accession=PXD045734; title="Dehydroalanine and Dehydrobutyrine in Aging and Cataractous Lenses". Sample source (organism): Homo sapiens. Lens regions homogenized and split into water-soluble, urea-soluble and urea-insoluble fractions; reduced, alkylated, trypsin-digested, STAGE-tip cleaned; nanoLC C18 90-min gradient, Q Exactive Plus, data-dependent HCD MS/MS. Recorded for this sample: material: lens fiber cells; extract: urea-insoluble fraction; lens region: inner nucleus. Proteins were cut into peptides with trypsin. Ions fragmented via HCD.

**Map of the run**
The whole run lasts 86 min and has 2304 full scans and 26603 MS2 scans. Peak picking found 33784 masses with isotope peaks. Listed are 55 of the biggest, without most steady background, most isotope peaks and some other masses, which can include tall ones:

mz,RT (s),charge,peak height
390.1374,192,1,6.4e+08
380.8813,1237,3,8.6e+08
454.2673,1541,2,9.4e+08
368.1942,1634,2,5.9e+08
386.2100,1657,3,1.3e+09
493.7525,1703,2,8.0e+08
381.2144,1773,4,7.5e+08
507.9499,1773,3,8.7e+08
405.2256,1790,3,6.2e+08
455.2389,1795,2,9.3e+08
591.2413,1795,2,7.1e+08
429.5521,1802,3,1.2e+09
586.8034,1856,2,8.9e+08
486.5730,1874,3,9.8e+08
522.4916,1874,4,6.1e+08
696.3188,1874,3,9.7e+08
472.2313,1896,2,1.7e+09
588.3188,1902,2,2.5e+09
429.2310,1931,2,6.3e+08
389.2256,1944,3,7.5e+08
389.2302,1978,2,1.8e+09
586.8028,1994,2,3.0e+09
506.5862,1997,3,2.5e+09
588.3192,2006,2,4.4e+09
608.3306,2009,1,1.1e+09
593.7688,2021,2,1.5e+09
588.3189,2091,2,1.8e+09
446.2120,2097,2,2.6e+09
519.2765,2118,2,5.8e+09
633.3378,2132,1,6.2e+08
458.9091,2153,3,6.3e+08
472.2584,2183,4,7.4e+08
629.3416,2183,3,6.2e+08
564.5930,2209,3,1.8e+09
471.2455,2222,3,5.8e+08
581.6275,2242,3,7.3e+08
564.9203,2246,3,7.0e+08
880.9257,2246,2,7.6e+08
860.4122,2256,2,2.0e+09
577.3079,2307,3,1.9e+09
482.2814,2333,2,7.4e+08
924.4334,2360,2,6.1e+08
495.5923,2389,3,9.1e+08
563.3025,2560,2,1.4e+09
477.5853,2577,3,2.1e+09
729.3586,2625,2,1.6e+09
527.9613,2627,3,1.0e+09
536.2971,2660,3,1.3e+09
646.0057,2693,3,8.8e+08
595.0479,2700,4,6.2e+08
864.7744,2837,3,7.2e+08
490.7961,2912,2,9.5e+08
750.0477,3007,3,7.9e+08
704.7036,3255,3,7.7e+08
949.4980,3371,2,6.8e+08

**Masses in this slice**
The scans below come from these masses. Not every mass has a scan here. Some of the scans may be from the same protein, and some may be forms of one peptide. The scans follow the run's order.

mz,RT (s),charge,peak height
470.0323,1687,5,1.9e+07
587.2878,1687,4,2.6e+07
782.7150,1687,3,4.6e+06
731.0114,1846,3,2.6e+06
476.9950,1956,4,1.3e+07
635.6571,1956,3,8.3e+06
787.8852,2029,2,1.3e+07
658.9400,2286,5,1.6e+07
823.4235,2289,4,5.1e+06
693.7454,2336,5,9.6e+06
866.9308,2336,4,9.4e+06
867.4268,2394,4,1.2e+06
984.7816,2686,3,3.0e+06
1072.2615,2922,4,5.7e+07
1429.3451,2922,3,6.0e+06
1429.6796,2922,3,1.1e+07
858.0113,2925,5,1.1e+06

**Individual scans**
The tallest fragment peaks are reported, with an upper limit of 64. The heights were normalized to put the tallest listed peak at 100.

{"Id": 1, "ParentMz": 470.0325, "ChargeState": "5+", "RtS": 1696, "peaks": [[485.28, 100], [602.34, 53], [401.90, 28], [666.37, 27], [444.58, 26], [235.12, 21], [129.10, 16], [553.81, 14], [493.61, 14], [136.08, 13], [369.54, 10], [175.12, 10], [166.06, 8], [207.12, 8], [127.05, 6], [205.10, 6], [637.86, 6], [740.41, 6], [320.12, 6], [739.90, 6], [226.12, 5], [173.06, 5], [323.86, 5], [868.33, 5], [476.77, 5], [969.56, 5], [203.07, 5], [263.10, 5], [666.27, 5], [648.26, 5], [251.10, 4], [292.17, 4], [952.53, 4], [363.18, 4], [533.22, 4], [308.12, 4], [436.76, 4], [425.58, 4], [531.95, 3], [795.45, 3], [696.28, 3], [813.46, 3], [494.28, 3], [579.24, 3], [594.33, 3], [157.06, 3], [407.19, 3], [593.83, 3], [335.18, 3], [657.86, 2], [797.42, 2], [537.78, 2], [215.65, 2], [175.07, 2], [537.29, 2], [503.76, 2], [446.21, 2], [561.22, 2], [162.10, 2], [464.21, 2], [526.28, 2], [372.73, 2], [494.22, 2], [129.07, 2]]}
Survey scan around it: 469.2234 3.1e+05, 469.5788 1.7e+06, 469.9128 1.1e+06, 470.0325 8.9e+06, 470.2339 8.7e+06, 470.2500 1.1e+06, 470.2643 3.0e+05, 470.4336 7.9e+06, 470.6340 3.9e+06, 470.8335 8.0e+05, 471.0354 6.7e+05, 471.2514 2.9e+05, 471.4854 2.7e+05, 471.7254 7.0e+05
What it could be:
* GDYKDSSDFGAPHPQVQSVRR | almost certain, 99%
Source protein: Beta-crystallin B2 (CRYBB2, P43320)
What each peak is:
485.28	y8 2+
602.34	y10 2+
401.90	y10 3+
666.37	y12 2+
444.58	y12 3+
235.12	int. PH
553.81	y9 2+
493.61	y13 3+
136.08	Imm-Y
369.54	y9 3+
175.12	y1
207.12	int. PH-CO
205.10	int. FG
637.86	y11 2+
740.41	y13 2+ 13C
320.12	int. DFG
739.90	y13 2+
226.12	int. PQ
173.06	b2
323.86	y8 3+
868.33	b8
476.77	y8-NH3 2+
969.56	y8
203.07	int. DS
263.10	int. DF
666.27	b6
648.26	b6-H2O
292.17	int. YK
952.53	y8-NH3
363.18	int. HPQ
308.12	a3
436.76	y7 2+
425.58	y11 3+
531.95	y14 3+
579.24	b5
594.33	y10-NH3 2+ 13C
157.06	int. SS-H2O
407.19	int. DYK
593.83	y10-NH3 2+
657.86	y12-NH3 2+
797.42	y14 2+
215.65	y3 2+
175.07	int. SS
446.21	b4-H2O
464.21	b4
372.73	y6 2+
129.07	int. GA

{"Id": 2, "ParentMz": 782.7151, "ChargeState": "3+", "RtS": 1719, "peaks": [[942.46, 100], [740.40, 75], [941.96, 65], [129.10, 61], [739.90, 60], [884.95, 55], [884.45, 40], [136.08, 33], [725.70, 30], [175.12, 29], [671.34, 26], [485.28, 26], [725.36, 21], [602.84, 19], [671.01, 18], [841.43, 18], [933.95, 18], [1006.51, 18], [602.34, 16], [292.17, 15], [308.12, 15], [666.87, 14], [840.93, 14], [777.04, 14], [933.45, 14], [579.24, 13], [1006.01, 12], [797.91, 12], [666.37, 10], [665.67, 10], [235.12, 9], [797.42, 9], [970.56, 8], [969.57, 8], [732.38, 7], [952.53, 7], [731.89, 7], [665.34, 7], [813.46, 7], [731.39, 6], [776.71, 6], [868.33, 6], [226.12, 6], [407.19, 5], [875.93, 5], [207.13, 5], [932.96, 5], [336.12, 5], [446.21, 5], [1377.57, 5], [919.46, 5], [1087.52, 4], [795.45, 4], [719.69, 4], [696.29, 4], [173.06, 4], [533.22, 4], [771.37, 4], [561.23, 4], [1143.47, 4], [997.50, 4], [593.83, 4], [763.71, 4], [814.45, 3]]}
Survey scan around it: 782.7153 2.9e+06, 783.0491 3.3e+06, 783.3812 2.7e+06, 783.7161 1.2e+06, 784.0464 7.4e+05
The same neutral mass as scan 1, at another charge and at about the same time. Shared peaks include that scan's b8, y1, y8, y8 2+, y10 2+, y12 2+, y13 2+ and y14 2+.
What it could be:
* GDYKDSSDFGAPHPQVQSVRR | almost certain, 99%
Source protein: Beta-crystallin B2 (CRYBB2, P43320)
What each peak is:
942.46	y17 2+ 13C
740.40	y13 2+ 13C
941.96	y17 2+
739.90	y13 2+
884.95	y16 2+ 13C
884.45	y16 2+
136.08	Imm-Y
725.70	y19 3+ 13C
175.12	y1
671.34	y18 3+ 13C
485.28	y8 2+
725.36	y19 3+
602.84	y10 2+ 13C
671.01	y18 3+
841.43	y15 2+ 13C
933.95	y17-NH3 2+ 13C
1006.51	y18 2+ 13C
602.34	y10 2+
292.17	int. YK
308.12	a3
666.87	y12 2+ 13C
840.93	y15 2+
777.04	prec-NH3 3+
933.45	y17-NH3 2+
579.24	b5
1006.01	y18 2+
797.91	y14 2+ 13C
666.37	y12 2+
235.12	int. PH
797.42	y14 2+
969.57	y8
952.53	y8-NH3
731.89	y13-NH3 2+ 13C
731.39	y13-NH3 2+
776.71	prec-H2O 3+
868.33	b8
226.12	int. PQ
407.19	int. DYK
875.93	y16-NH3 2+
207.13	int. PH-CO
932.96	y17-H2O 2+
336.12	b3
446.21	b4-H2O
1377.57	b13
173.06	b2
561.23	b5-H2O
1143.47	b11
997.50	y18-NH3 2+
593.83	y10-NH3 2+
763.71	y20 3+

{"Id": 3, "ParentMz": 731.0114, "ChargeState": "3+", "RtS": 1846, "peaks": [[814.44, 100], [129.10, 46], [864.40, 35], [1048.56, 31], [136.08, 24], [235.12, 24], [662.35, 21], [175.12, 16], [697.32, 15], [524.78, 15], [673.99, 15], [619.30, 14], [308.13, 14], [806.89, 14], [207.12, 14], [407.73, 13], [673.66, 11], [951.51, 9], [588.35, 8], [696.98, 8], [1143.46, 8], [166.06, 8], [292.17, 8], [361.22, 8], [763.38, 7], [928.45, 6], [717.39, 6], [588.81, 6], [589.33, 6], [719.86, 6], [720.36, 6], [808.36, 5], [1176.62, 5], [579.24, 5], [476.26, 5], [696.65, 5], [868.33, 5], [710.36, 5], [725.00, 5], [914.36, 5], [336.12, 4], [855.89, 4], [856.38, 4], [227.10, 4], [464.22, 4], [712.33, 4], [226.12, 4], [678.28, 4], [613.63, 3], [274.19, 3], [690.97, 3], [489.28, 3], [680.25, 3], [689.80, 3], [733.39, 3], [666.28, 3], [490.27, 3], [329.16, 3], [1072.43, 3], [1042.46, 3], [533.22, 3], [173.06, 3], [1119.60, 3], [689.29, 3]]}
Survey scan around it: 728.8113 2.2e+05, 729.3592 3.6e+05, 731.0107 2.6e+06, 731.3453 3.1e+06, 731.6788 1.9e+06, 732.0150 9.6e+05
Compared with scan 2, the neutral mass is about 155.11 Da lighter. Shared peaks include that scan's b2, b3, b5, b8, b11 and y1. Shifted by that mass, divided by the ion's charge: scan 2's y8 to 814.44 (y7 here), y8 2+ to 407.73 (y7 2+ here), y10 2+ to 524.78 (y9 2+ here), y12 2+ to 588.81 (y11 2+ here), y13 2+ to 662.35 (y12 2+ here).
What it could be:
* GDYKDSSDFGAPHPQ[Deamidated]VQSVR | more likely than not, 65%
* GDYKDSSDFGAPHPQVQ[Deamidated]SVR | less likely, 30%
The doubt is over which residue is modified.
Source protein: Beta-crystallin B2 (CRYBB2, P43320)
What each peak is, taking the likeliest candidate:
814.44	y7
864.40	y16 2+
1048.56	y9
136.08	Imm-Y
235.12	int. PH
662.35	y12 2+
175.12	y1
524.78	y9 2+
673.99	y18 3+ 13C
619.30	y17 3+
308.13	a3
806.89	y15 2+
207.12	int. PH-CO
407.73	y7 2+
673.66	y18 3+
951.51	y8
588.35	y5
1143.46	b11
292.17	int. YK
361.22	y3
763.38	y14 2+
928.45	y17 2+
717.39	y6
588.81	y11 2+
719.86	y13 2+
720.36	y13 2+ 13C
1176.62	y11
579.24	b5
476.26	y8 2+
868.33	b8
725.00	prec-H2O 3+
336.12	b3
855.89	y16-NH3 2+
227.10	int. PQ[Deamidated]
464.22	b4
226.12	int. GAP
274.19	y2
489.28	y4
666.28	b6
1072.43	b10
173.06	b2
1119.60	y10
689.29	b13 2+

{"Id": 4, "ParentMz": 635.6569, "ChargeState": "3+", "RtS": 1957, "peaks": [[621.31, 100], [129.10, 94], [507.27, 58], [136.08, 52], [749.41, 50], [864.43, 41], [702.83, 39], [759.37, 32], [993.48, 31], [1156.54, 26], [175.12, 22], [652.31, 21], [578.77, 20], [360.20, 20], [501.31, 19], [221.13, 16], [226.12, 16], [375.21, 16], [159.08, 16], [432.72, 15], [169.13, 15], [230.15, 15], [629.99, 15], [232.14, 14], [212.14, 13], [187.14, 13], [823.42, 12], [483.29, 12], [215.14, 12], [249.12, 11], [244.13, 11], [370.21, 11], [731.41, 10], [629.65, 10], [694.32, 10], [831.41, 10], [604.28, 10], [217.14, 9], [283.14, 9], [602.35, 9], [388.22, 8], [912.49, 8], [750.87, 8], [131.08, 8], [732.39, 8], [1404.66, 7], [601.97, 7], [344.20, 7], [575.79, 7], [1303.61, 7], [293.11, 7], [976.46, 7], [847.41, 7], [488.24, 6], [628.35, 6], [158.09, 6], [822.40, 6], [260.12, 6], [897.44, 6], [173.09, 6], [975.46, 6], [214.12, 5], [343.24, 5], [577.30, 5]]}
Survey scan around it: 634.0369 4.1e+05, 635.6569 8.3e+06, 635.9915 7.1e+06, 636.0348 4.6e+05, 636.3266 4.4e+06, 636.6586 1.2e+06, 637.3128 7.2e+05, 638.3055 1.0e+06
What it could be:
* TGTKITFYEDKNFQGR | almost certain, 99%
Source protein: Gamma-crystallin S (CRYGS, P22914)
What each peak is:
621.31	y5
507.27	y4
136.08	Imm-Y
749.41	b7
864.43	y7
702.83	y11 2+
759.37	y12 2+
993.48	y8
175.12	y1
652.31	y10 2+
360.20	y3
501.31	b5
221.13	int. TF-CO
375.21	y6 2+
159.08	b2
432.72	y7 2+
230.15	int. TK
629.99	prec-NH3 3+
232.14	y2
212.14	int. TK-H2O
187.14	int. IT-CO
823.42	y13 2+
483.29	b5-H2O
215.14	int. IT
249.12	int. TF
244.13	int. DK
370.21	b4-H2O
731.41	b7-H2O
629.65	prec-H2O 3+
694.32	y11-NH3 2+
604.28	y5-NH3
602.35	b6
388.22	b4
912.49	b8
131.08	a2
732.39	b7-NH3
1404.66	y11
601.97	y15 3+
1303.61	y10
293.11	int. YE
976.46	y8-NH3
847.41	y7-NH3
488.24	y8-H2O 2+
158.09	y1-NH3
260.12	b3
975.46	y8-H2O
343.24	int. TKI

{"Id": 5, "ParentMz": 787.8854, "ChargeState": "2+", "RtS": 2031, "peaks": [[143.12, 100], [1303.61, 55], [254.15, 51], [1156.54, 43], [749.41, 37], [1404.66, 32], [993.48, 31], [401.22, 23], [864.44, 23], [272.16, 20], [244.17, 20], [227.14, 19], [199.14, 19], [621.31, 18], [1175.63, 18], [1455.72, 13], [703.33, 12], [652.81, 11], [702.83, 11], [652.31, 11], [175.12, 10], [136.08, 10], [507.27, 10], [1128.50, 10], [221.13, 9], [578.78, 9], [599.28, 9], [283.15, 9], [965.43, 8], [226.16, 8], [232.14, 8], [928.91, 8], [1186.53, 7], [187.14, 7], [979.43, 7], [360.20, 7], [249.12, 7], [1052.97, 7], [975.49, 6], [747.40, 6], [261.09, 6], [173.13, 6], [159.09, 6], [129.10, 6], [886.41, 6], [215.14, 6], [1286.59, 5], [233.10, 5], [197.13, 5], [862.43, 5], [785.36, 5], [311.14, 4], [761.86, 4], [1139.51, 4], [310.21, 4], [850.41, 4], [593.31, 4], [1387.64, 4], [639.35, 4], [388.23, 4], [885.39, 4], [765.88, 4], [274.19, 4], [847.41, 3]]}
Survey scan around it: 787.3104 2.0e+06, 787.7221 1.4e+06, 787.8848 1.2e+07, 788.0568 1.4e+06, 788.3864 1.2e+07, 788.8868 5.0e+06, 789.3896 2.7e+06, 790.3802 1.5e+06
What it could be: no confident match

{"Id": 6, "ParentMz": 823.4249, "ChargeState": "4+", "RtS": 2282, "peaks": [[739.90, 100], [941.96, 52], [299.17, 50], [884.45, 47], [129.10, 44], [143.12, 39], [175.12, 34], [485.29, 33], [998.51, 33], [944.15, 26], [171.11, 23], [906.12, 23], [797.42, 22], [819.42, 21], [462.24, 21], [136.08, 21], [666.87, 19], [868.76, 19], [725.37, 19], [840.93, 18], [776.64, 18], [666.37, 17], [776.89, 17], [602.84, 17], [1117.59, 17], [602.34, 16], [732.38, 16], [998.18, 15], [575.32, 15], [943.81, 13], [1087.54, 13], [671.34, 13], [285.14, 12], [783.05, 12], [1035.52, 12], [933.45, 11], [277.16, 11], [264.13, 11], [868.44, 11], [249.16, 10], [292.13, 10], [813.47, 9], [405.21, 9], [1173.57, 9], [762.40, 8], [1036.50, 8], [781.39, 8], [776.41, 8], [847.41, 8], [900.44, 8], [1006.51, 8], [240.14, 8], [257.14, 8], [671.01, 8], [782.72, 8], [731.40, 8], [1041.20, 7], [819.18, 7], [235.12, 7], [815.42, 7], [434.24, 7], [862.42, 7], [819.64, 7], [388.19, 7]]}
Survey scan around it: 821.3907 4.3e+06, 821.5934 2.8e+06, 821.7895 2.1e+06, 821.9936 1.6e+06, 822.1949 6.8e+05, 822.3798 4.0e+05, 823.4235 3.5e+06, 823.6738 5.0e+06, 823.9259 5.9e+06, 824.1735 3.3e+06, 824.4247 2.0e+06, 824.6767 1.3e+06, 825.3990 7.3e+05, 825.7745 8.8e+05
Relative to scan 1, this peptide measures about 944.54 Da heavier. Shared peaks include scan 1's y1, y8 2+, y10 2+, y12 2+, y13 2+ and y14 2+. Moved by the same mass: that scan's b2 to 1117.59 (b10 here).
What it could be:
* GLQYLLEKGDYKDSSDFGAPHPQVQSVRR | almost certain, 99%
Source protein: Beta-crystallin B2 (CRYBB2, P43320)
What each peak is:
739.90	y13 2+
941.96	y17 2+
299.17	b3
884.45	y16 2+
143.12	a2
175.12	y1
485.29	y8 2+
944.15	y25 3+ 13C
171.11	b2
906.12	y24 3+
797.42	y14 2+
462.24	b4
136.08	Imm-Y
666.87	y12 2+ 13C
725.37	y19 3+
840.93	y15 2+
666.37	y12 2+
602.84	y10 2+ 13C
1117.59	b10
602.34	y10 2+
575.32	b5
943.81	y25 3+
1087.54	y19 2+
671.34	y18 3+ 13C
783.05	y21 3+ 13C
933.45	y17-NH3 2+
277.16	int. YL
264.13	int. QY-CO
249.16	int. YL-CO
292.13	int. QY
405.21	int. LQY
1173.57	y21 2+
762.40	b13 2+
671.01	y18 3+
782.72	y21 3+
235.12	int. PH
434.24	a4

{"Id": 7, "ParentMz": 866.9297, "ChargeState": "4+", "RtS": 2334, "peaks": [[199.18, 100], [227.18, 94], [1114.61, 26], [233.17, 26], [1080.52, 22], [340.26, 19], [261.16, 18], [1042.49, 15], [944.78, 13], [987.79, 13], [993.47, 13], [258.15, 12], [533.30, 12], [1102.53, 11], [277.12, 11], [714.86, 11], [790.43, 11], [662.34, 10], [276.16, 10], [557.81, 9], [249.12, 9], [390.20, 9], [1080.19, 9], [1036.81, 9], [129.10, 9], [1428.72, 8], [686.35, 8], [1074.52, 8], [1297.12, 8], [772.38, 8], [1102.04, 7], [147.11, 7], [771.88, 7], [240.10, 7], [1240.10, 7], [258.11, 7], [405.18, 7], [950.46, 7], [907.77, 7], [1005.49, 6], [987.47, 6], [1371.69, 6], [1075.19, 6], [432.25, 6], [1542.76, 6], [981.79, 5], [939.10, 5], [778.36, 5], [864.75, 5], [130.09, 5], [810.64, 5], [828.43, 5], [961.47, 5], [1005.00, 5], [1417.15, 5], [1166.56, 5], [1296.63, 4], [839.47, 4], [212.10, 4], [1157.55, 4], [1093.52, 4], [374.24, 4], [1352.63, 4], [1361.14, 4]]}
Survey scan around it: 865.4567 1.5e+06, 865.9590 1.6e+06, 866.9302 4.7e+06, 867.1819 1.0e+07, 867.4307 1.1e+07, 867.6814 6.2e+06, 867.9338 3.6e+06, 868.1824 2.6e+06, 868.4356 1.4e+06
What it could be:
* IIIFEQENFQGHSHELNGPC[Carbamidomethyl]PNLKETGVEK | almost certain, 99%
Source protein: Beta-crystallin B2 (CRYBB2, P43320)
What each peak is:
199.18	a2
227.18	b2
1114.61	y10
233.17	int. IF-CO
1080.52	y28 3+ 13C
340.26	b3
261.16	int. IF
1042.49	y27 3+
993.47	y26 3+
258.15	y2-H2O
533.30	y5
1102.53	y20 2+ 13C
277.12	int. FE
714.86	y13 2+
790.43	y7
662.34	y6
276.16	y2
557.81	y10 2+
249.12	int. FE-CO
390.20	int. IFE
1080.19	y28 3+
129.10	y1-H2O
1428.72	y13
686.35	y12 2+
1297.12	y23 2+ 13C
772.38	b13 2+
1102.04	y20 2+
147.11	y1
771.88	y14 2+
240.10	int. EQ-H2O
258.11	int. EQ
405.18	int. FEQ
950.46	y25 3+
907.77	y24 3+
1005.49	y18 2+ 13C
1371.69	y12
432.25	y4
1542.76	y14
864.75	y23 3+
130.09	y1-NH3
828.43	y15 2+
961.47	y17 2+
1005.00	y18 2+
1296.63	y23 2+
212.10	int. PN
1157.55	y21-NH3 2+
1093.52	y20-NH3 2+
374.24	int. IIF
1352.63	y24-NH3 2+
1361.14	y24 2+

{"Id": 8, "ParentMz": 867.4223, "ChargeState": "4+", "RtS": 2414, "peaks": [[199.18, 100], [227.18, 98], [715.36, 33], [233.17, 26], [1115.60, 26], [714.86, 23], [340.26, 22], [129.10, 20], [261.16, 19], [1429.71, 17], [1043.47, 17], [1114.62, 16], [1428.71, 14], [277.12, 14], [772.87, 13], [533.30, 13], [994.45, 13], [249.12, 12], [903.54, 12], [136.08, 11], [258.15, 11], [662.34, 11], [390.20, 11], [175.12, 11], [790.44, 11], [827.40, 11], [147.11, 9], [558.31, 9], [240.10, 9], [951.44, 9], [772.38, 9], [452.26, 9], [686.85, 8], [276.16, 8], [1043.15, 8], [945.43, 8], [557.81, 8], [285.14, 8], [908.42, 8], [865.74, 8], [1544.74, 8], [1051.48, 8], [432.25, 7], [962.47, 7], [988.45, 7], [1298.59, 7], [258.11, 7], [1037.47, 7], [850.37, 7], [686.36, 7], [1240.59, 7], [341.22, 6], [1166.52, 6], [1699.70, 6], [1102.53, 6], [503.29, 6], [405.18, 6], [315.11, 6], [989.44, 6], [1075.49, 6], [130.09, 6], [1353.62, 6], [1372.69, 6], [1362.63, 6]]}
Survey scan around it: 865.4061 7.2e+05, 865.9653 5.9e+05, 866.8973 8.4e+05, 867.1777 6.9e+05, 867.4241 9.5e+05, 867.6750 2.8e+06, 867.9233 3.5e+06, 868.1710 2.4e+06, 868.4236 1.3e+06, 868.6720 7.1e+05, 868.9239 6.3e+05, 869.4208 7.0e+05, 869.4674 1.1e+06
Compared with scan 7, this peptide measures about 1.97 Da heavier. Recurring here: that scan's b3, b13 2+, y1, y2, y4, y5, y6 and y7. Moved by the same mass, divided by the ion's charge: scan 7's y14 to 1544.74, y14 2+ to 772.87, y17 2+ to 962.47, y24 3+ to 908.42, y27 3+ to 1043.15.
What it could be:
* IIIFEQENFQGHSHELN[Deamidated]GPC[Carbamidomethyl]PN[Deamidated]LKETGVEK | about even, 50%
* IIIFEQENFQ[Deamidated]GHSHELN[Deamidated]GPC[Carbamidomethyl]PNLKETGVEK | less likely, 15%
* IIIFEQENFQ[Deamidated]GHSHELNGPC[Carbamidomethyl]PN[Deamidated]LKETGVEK | less likely, 10%
* IIIFEQEN[Deamidated]FQGHSHELN[Deamidated]GPC[Carbamidomethyl]PNLKETGVEK | less likely, 10%
* something unlisted | less likely, 15%
The doubt is over which residue is modified.
Source protein: Beta-crystallin B2 (CRYBB2, P43320)
What each peak is, taking the likeliest candidate:
199.18	a2
227.18	b2
715.36	y13 2+
233.17	int. IF-CO
1115.60	y10
340.26	b3
129.10	y1-H2O
261.16	int. IF
1429.71	y13
277.12	int. FE
772.87	y14 2+
533.30	y5
249.12	int. FE-CO
258.15	y2-H2O
662.34	y6
390.20	int. IFE
790.44	y7
827.40	y22 3+
147.11	y1
558.31	y10 2+
240.10	int. EQ-H2O
772.38	b13 2+
452.26	y8 2+
686.85	y12 2+
276.16	y2
1043.15	y27 3+
908.42	y24 3+
1544.74	y14
432.25	y4
962.47	y17 2+
258.11	int. EQ
1240.59	y22 2+
503.29	int. IIFE
315.11	int. GPC[Carbamidomethyl]
130.09	y1-NH3
1353.62	y24-NH3 2+
1372.69	y12

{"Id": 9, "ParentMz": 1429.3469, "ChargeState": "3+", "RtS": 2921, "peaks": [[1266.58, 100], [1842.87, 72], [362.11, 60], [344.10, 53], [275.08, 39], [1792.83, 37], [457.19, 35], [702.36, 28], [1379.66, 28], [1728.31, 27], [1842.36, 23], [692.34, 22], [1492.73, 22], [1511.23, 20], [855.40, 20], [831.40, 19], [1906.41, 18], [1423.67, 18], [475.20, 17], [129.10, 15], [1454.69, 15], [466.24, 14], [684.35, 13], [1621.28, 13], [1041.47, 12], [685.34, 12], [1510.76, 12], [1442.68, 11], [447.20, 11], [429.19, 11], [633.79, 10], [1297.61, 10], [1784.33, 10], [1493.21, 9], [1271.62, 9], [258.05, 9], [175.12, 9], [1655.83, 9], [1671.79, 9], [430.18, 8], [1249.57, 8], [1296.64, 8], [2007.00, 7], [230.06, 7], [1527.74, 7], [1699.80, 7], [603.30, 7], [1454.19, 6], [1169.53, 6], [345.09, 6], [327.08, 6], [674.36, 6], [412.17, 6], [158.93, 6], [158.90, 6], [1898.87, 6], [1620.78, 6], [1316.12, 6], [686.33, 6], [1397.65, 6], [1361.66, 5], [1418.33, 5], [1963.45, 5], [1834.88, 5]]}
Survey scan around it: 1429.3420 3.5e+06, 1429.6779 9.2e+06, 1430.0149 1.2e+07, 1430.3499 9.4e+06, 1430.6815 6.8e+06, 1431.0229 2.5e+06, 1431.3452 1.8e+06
What it could be:
* C[Carbamidomethyl]NSIKVEGGTWAVYERPNFAGYMYILPQGEYPEYQR | almost certain, 99%
Source protein: Gamma-crystallin S (CRYGS, P22914)
What each peak is:
1266.58	y10
1842.87	y31 2+ 13C
362.11	b3
344.10	b3-H2O
275.08	b2
1792.83	y30 2+
457.19	b4-H2O
702.36	b6
1379.66	y11
1728.31	y29 2+
1842.36	y31 2+
692.34	y5
1492.73	y12
855.40	y6
831.40	b7
1906.41	y32 2+
1423.67	prec-NH3 3+
475.20	b4
1454.69	b25 2+ 13C
466.24	y3
684.35	b6-H2O
1621.28	y26 2+ 13C
1041.47	y8
685.34	b6-NH3
1442.68	y23 2+
447.20	a4
633.79	y10 2+
1784.33	y30-NH3 2+
258.05	b2-NH3
175.12	y1
1655.83	y13
1249.57	y10-NH3
1296.64	y21 2+
1527.74	y25 2+
1699.80	y28 2+
603.30	b5
1454.19	b25 2+
1169.53	y9
674.36	a6
1620.78	y26 2+
1316.12	b23 2+
1397.65	b24 2+
1361.66	y11-H2O

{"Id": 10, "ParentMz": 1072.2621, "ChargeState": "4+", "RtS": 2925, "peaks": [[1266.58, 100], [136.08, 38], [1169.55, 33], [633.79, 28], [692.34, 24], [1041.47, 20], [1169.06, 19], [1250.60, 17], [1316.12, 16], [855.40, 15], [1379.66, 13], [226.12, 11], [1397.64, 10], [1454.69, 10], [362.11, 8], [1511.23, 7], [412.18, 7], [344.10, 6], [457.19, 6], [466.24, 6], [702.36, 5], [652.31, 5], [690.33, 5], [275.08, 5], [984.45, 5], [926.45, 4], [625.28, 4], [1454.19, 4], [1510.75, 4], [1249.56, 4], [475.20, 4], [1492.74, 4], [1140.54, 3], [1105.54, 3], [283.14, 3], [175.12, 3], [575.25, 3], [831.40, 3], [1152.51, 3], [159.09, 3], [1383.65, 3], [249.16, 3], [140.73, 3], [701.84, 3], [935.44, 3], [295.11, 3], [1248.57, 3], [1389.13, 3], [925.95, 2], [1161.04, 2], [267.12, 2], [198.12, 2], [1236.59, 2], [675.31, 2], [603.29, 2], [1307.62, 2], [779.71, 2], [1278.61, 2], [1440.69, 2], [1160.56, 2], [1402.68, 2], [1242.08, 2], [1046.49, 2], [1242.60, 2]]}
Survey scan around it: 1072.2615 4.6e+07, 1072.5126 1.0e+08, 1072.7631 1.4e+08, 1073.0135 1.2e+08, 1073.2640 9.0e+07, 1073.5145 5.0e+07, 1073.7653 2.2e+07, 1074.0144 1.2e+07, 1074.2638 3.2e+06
Same neutral mass as scan 9, at another charge and at about the same time. Shared peaks include scan 9's y3, y5, y6, y8, y10, y10 2+, y11 and y12.
What it could be:
* C[Carbamidomethyl]NSIKVEGGTWAVYERPNFAGYMYILPQGEYPEYQR | almost certain, 99%
Source protein: Gamma-crystallin S (CRYGS, P22914)
What each peak is:
1266.58	y10
136.08	Imm-Y
1169.55	b21 2+ 13C
633.79	y10 2+
692.34	y5
1041.47	y8
1169.06	b21 2+
1250.60	b22 2+
1316.12	b23 2+
855.40	y6
1379.66	y11
226.12	int. PQ
1397.64	b24 2+
1454.69	b25 2+ 13C
362.11	b3
412.18	int. PQGE
344.10	b3-H2O
457.19	b4-H2O
466.24	y3
702.36	b6
652.31	b12 2+
690.33	y11 2+
275.08	b2
984.45	y7
926.45	b16 2+ 13C
625.28	y10-NH3 2+
1454.19	b25 2+
1249.56	y10-H2O 13C
475.20	b4
1492.74	y12
1140.54	b20 2+
283.14	int. PQG
175.12	y1
575.25	int. PQGEY
831.40	b7
1152.51	y9-NH3
159.09	Imm-W
701.84	b13 2+
295.11	int. YM
1248.57	y10-H2O
1389.13	b24-NH3 2+
925.95	b16 2+
1161.04	y19-H2O 2+
267.12	int. YM-CO
198.12	int. PQ-CO
675.31	y5-NH3
603.29	b5
779.71	b21 3+
1402.68	b13
1242.08	b22-NH3 2+
1046.49	b10

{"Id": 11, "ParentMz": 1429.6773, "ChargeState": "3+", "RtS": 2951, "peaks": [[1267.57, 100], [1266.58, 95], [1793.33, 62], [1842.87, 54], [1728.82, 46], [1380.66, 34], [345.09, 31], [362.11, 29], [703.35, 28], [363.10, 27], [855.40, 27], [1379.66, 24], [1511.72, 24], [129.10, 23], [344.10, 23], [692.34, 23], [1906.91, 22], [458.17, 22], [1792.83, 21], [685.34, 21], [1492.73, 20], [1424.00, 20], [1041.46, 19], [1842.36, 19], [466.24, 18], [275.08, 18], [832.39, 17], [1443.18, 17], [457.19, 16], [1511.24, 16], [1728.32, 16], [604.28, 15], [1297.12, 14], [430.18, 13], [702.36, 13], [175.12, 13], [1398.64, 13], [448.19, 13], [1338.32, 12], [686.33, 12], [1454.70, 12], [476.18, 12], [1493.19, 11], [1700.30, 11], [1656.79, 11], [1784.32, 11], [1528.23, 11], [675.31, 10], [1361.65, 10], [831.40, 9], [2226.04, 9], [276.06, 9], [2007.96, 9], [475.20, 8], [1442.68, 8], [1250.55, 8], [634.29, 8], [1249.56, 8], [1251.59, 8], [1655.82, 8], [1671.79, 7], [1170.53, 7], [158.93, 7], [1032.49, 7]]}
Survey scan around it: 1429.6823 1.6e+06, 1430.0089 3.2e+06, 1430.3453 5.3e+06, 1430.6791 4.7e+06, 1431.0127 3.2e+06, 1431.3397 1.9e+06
Compared with scan 10, this peptide measures about 0.99 Da heavier. Recurring here: scan 10's y1, y3, y5, y6, y8, y10, y11 and y12. Moved by the same mass, divided by the ion's charge: scan 10's b25 2+ to 1454.70.
What it could be:
* C[Carbamidomethyl]NSIKVEGGTWAVYERPN[Deamidated]FAGYMYILPQGEYPEYQR | more likely than not, 70%
* C[Carbamidomethyl]NSIKVEGGTWAVYERPNFAGYMYILPQ[Deamidated]GEYPEYQR | less likely, 5%
* something unlisted | less likely, 25%
The doubt is over which residue is modified.
Source protein: Gamma-crystallin S (CRYGS, P22914), if the peptide is right
What each peak is, taking the likeliest candidate:
1267.57	y10 13C
1266.58	y10
1793.33	y30 2+
1842.87	y31 2+
1728.82	y29 2+
1380.66	y11 13C
345.09	b3-NH3
362.11	b3
855.40	y6
1379.66	y11
344.10	b3-H2O
692.34	y5
1906.91	y32 2+
458.17	b4-NH3
685.34	b6-NH3
1492.73	y12
1424.00	prec-NH3 3+
1041.46	y8
466.24	y3
275.08	b2
1443.18	y23 2+
457.19	b4-H2O
1511.24	b26 2+
1297.12	y21 2+
702.36	b6
175.12	y1
1338.32	y34 3+
1454.70	b25 2+
1700.30	y28 2+
1784.32	y30-H2O 2+
1528.23	y25 2+
675.31	y5-NH3
1361.65	y22 2+
831.40	b7
475.20	b4
1249.56	y10-NH3
1655.82	y13
1671.79	y27 2+
1170.53	y19 2+

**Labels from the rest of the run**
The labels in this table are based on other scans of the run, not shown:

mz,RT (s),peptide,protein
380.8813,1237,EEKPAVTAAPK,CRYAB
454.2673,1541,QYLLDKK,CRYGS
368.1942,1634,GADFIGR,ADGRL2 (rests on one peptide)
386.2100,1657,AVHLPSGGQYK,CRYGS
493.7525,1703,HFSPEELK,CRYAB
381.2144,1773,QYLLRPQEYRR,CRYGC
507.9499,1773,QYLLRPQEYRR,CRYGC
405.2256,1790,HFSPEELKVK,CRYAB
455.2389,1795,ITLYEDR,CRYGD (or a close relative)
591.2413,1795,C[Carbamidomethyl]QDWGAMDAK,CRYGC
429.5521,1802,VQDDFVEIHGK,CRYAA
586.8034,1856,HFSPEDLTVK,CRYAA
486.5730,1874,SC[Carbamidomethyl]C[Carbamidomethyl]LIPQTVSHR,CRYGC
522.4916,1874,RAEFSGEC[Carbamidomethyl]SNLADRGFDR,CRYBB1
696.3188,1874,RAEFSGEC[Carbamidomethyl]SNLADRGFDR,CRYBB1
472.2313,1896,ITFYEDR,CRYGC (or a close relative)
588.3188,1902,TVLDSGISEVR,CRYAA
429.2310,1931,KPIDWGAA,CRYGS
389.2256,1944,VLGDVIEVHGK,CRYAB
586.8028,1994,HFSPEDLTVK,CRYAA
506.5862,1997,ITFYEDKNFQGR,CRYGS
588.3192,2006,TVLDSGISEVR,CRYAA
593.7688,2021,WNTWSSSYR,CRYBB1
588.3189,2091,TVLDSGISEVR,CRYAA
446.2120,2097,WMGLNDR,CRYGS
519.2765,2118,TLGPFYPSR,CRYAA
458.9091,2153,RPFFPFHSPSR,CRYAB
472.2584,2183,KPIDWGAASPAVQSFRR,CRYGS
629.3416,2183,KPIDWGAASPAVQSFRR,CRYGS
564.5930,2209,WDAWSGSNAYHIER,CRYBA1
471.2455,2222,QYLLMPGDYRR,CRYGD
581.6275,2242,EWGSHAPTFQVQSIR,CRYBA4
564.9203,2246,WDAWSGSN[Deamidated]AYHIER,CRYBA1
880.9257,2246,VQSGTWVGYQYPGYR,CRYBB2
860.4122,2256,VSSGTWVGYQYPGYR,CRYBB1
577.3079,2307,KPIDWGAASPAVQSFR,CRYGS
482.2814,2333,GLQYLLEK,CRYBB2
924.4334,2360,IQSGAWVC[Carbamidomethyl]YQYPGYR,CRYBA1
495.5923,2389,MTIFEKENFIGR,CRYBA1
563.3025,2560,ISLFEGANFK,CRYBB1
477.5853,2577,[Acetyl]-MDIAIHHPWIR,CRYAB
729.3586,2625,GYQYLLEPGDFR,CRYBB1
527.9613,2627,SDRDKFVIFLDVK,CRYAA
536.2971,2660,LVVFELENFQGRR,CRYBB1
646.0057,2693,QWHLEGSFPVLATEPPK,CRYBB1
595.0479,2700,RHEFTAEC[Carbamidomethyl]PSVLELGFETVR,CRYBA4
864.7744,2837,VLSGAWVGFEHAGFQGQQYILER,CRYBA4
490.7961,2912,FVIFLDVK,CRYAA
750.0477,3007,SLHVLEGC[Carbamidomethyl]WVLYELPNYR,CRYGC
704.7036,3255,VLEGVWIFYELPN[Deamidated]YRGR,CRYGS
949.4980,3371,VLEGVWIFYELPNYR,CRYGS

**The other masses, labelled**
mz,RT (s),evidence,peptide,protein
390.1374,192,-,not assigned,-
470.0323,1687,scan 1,GDYKDSSDFGAPHPQVQSVRR,CRYBB2
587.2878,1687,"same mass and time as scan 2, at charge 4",GDYKDSSDFGAPHPQVQSVRR,CRYBB2
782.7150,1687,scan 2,GDYKDSSDFGAPHPQVQSVRR,CRYBB2
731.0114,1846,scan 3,GDYKDSSDFGAPHPQ[Deamidated]VQSVR (site uncertain),CRYBB2
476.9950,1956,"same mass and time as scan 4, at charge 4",TGTKITFYEDKNFQGR,CRYGS
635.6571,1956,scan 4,TGTKITFYEDKNFQGR,CRYGS
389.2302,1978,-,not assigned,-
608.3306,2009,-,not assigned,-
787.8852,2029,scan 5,not assigned,-
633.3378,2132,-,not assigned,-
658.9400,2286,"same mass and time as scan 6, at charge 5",GLQYLLEKGDYKDSSDFGAPHPQVQSVRR,CRYBB2
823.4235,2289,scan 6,GLQYLLEKGDYKDSSDFGAPHPQVQSVRR,CRYBB2
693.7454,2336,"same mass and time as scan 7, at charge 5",IIIFEQENFQGHSHELNGPC[Carbamidomethyl]PNLKETGVEK,CRYBB2
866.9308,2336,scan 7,IIIFEQENFQGHSHELNGPC[Carbamidomethyl]PNLKETGVEK,CRYBB2
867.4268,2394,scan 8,IIIFEQENFQGHSHELN[Deamidated]GPC[Carbamidomethyl]PN[Deamidated]LKETGVEK (site uncertain),CRYBB2
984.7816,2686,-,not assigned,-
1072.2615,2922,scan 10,C[Carbamidomethyl]NSIKVEGGTWAVYERPNFAGYMYILPQGEYPEYQR,CRYGS
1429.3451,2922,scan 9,C[Carbamidomethyl]NSIKVEGGTWAVYERPNFAGYMYILPQGEYPEYQR,CRYGS
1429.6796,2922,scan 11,C[Carbamidomethyl]NSIKVEGGTWAVYERPN[Deamidated]FAGYMYILPQGEYPEYQR (uncertain),"CRYGS, if the peptide is right"
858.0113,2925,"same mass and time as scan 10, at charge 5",C[Carbamidomethyl]NSIKVEGGTWAVYERPNFAGYMYILPQGEYPEYQR,CRYGS

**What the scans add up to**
- Scans 1, 2, 3, 6, 7 and 8: 4 peptides of Beta-crystallin B2 (CRYBB2, P43320). These scans cover residues 19-48 and 161-189 of its 205 residues.
- Scans 4, 9 and 10: 2 peptides of Gamma-crystallin S (CRYGS, P22914). These scans cover residues 4-19 and 37-72 of its 178 residues. Scan 11 may belong here too.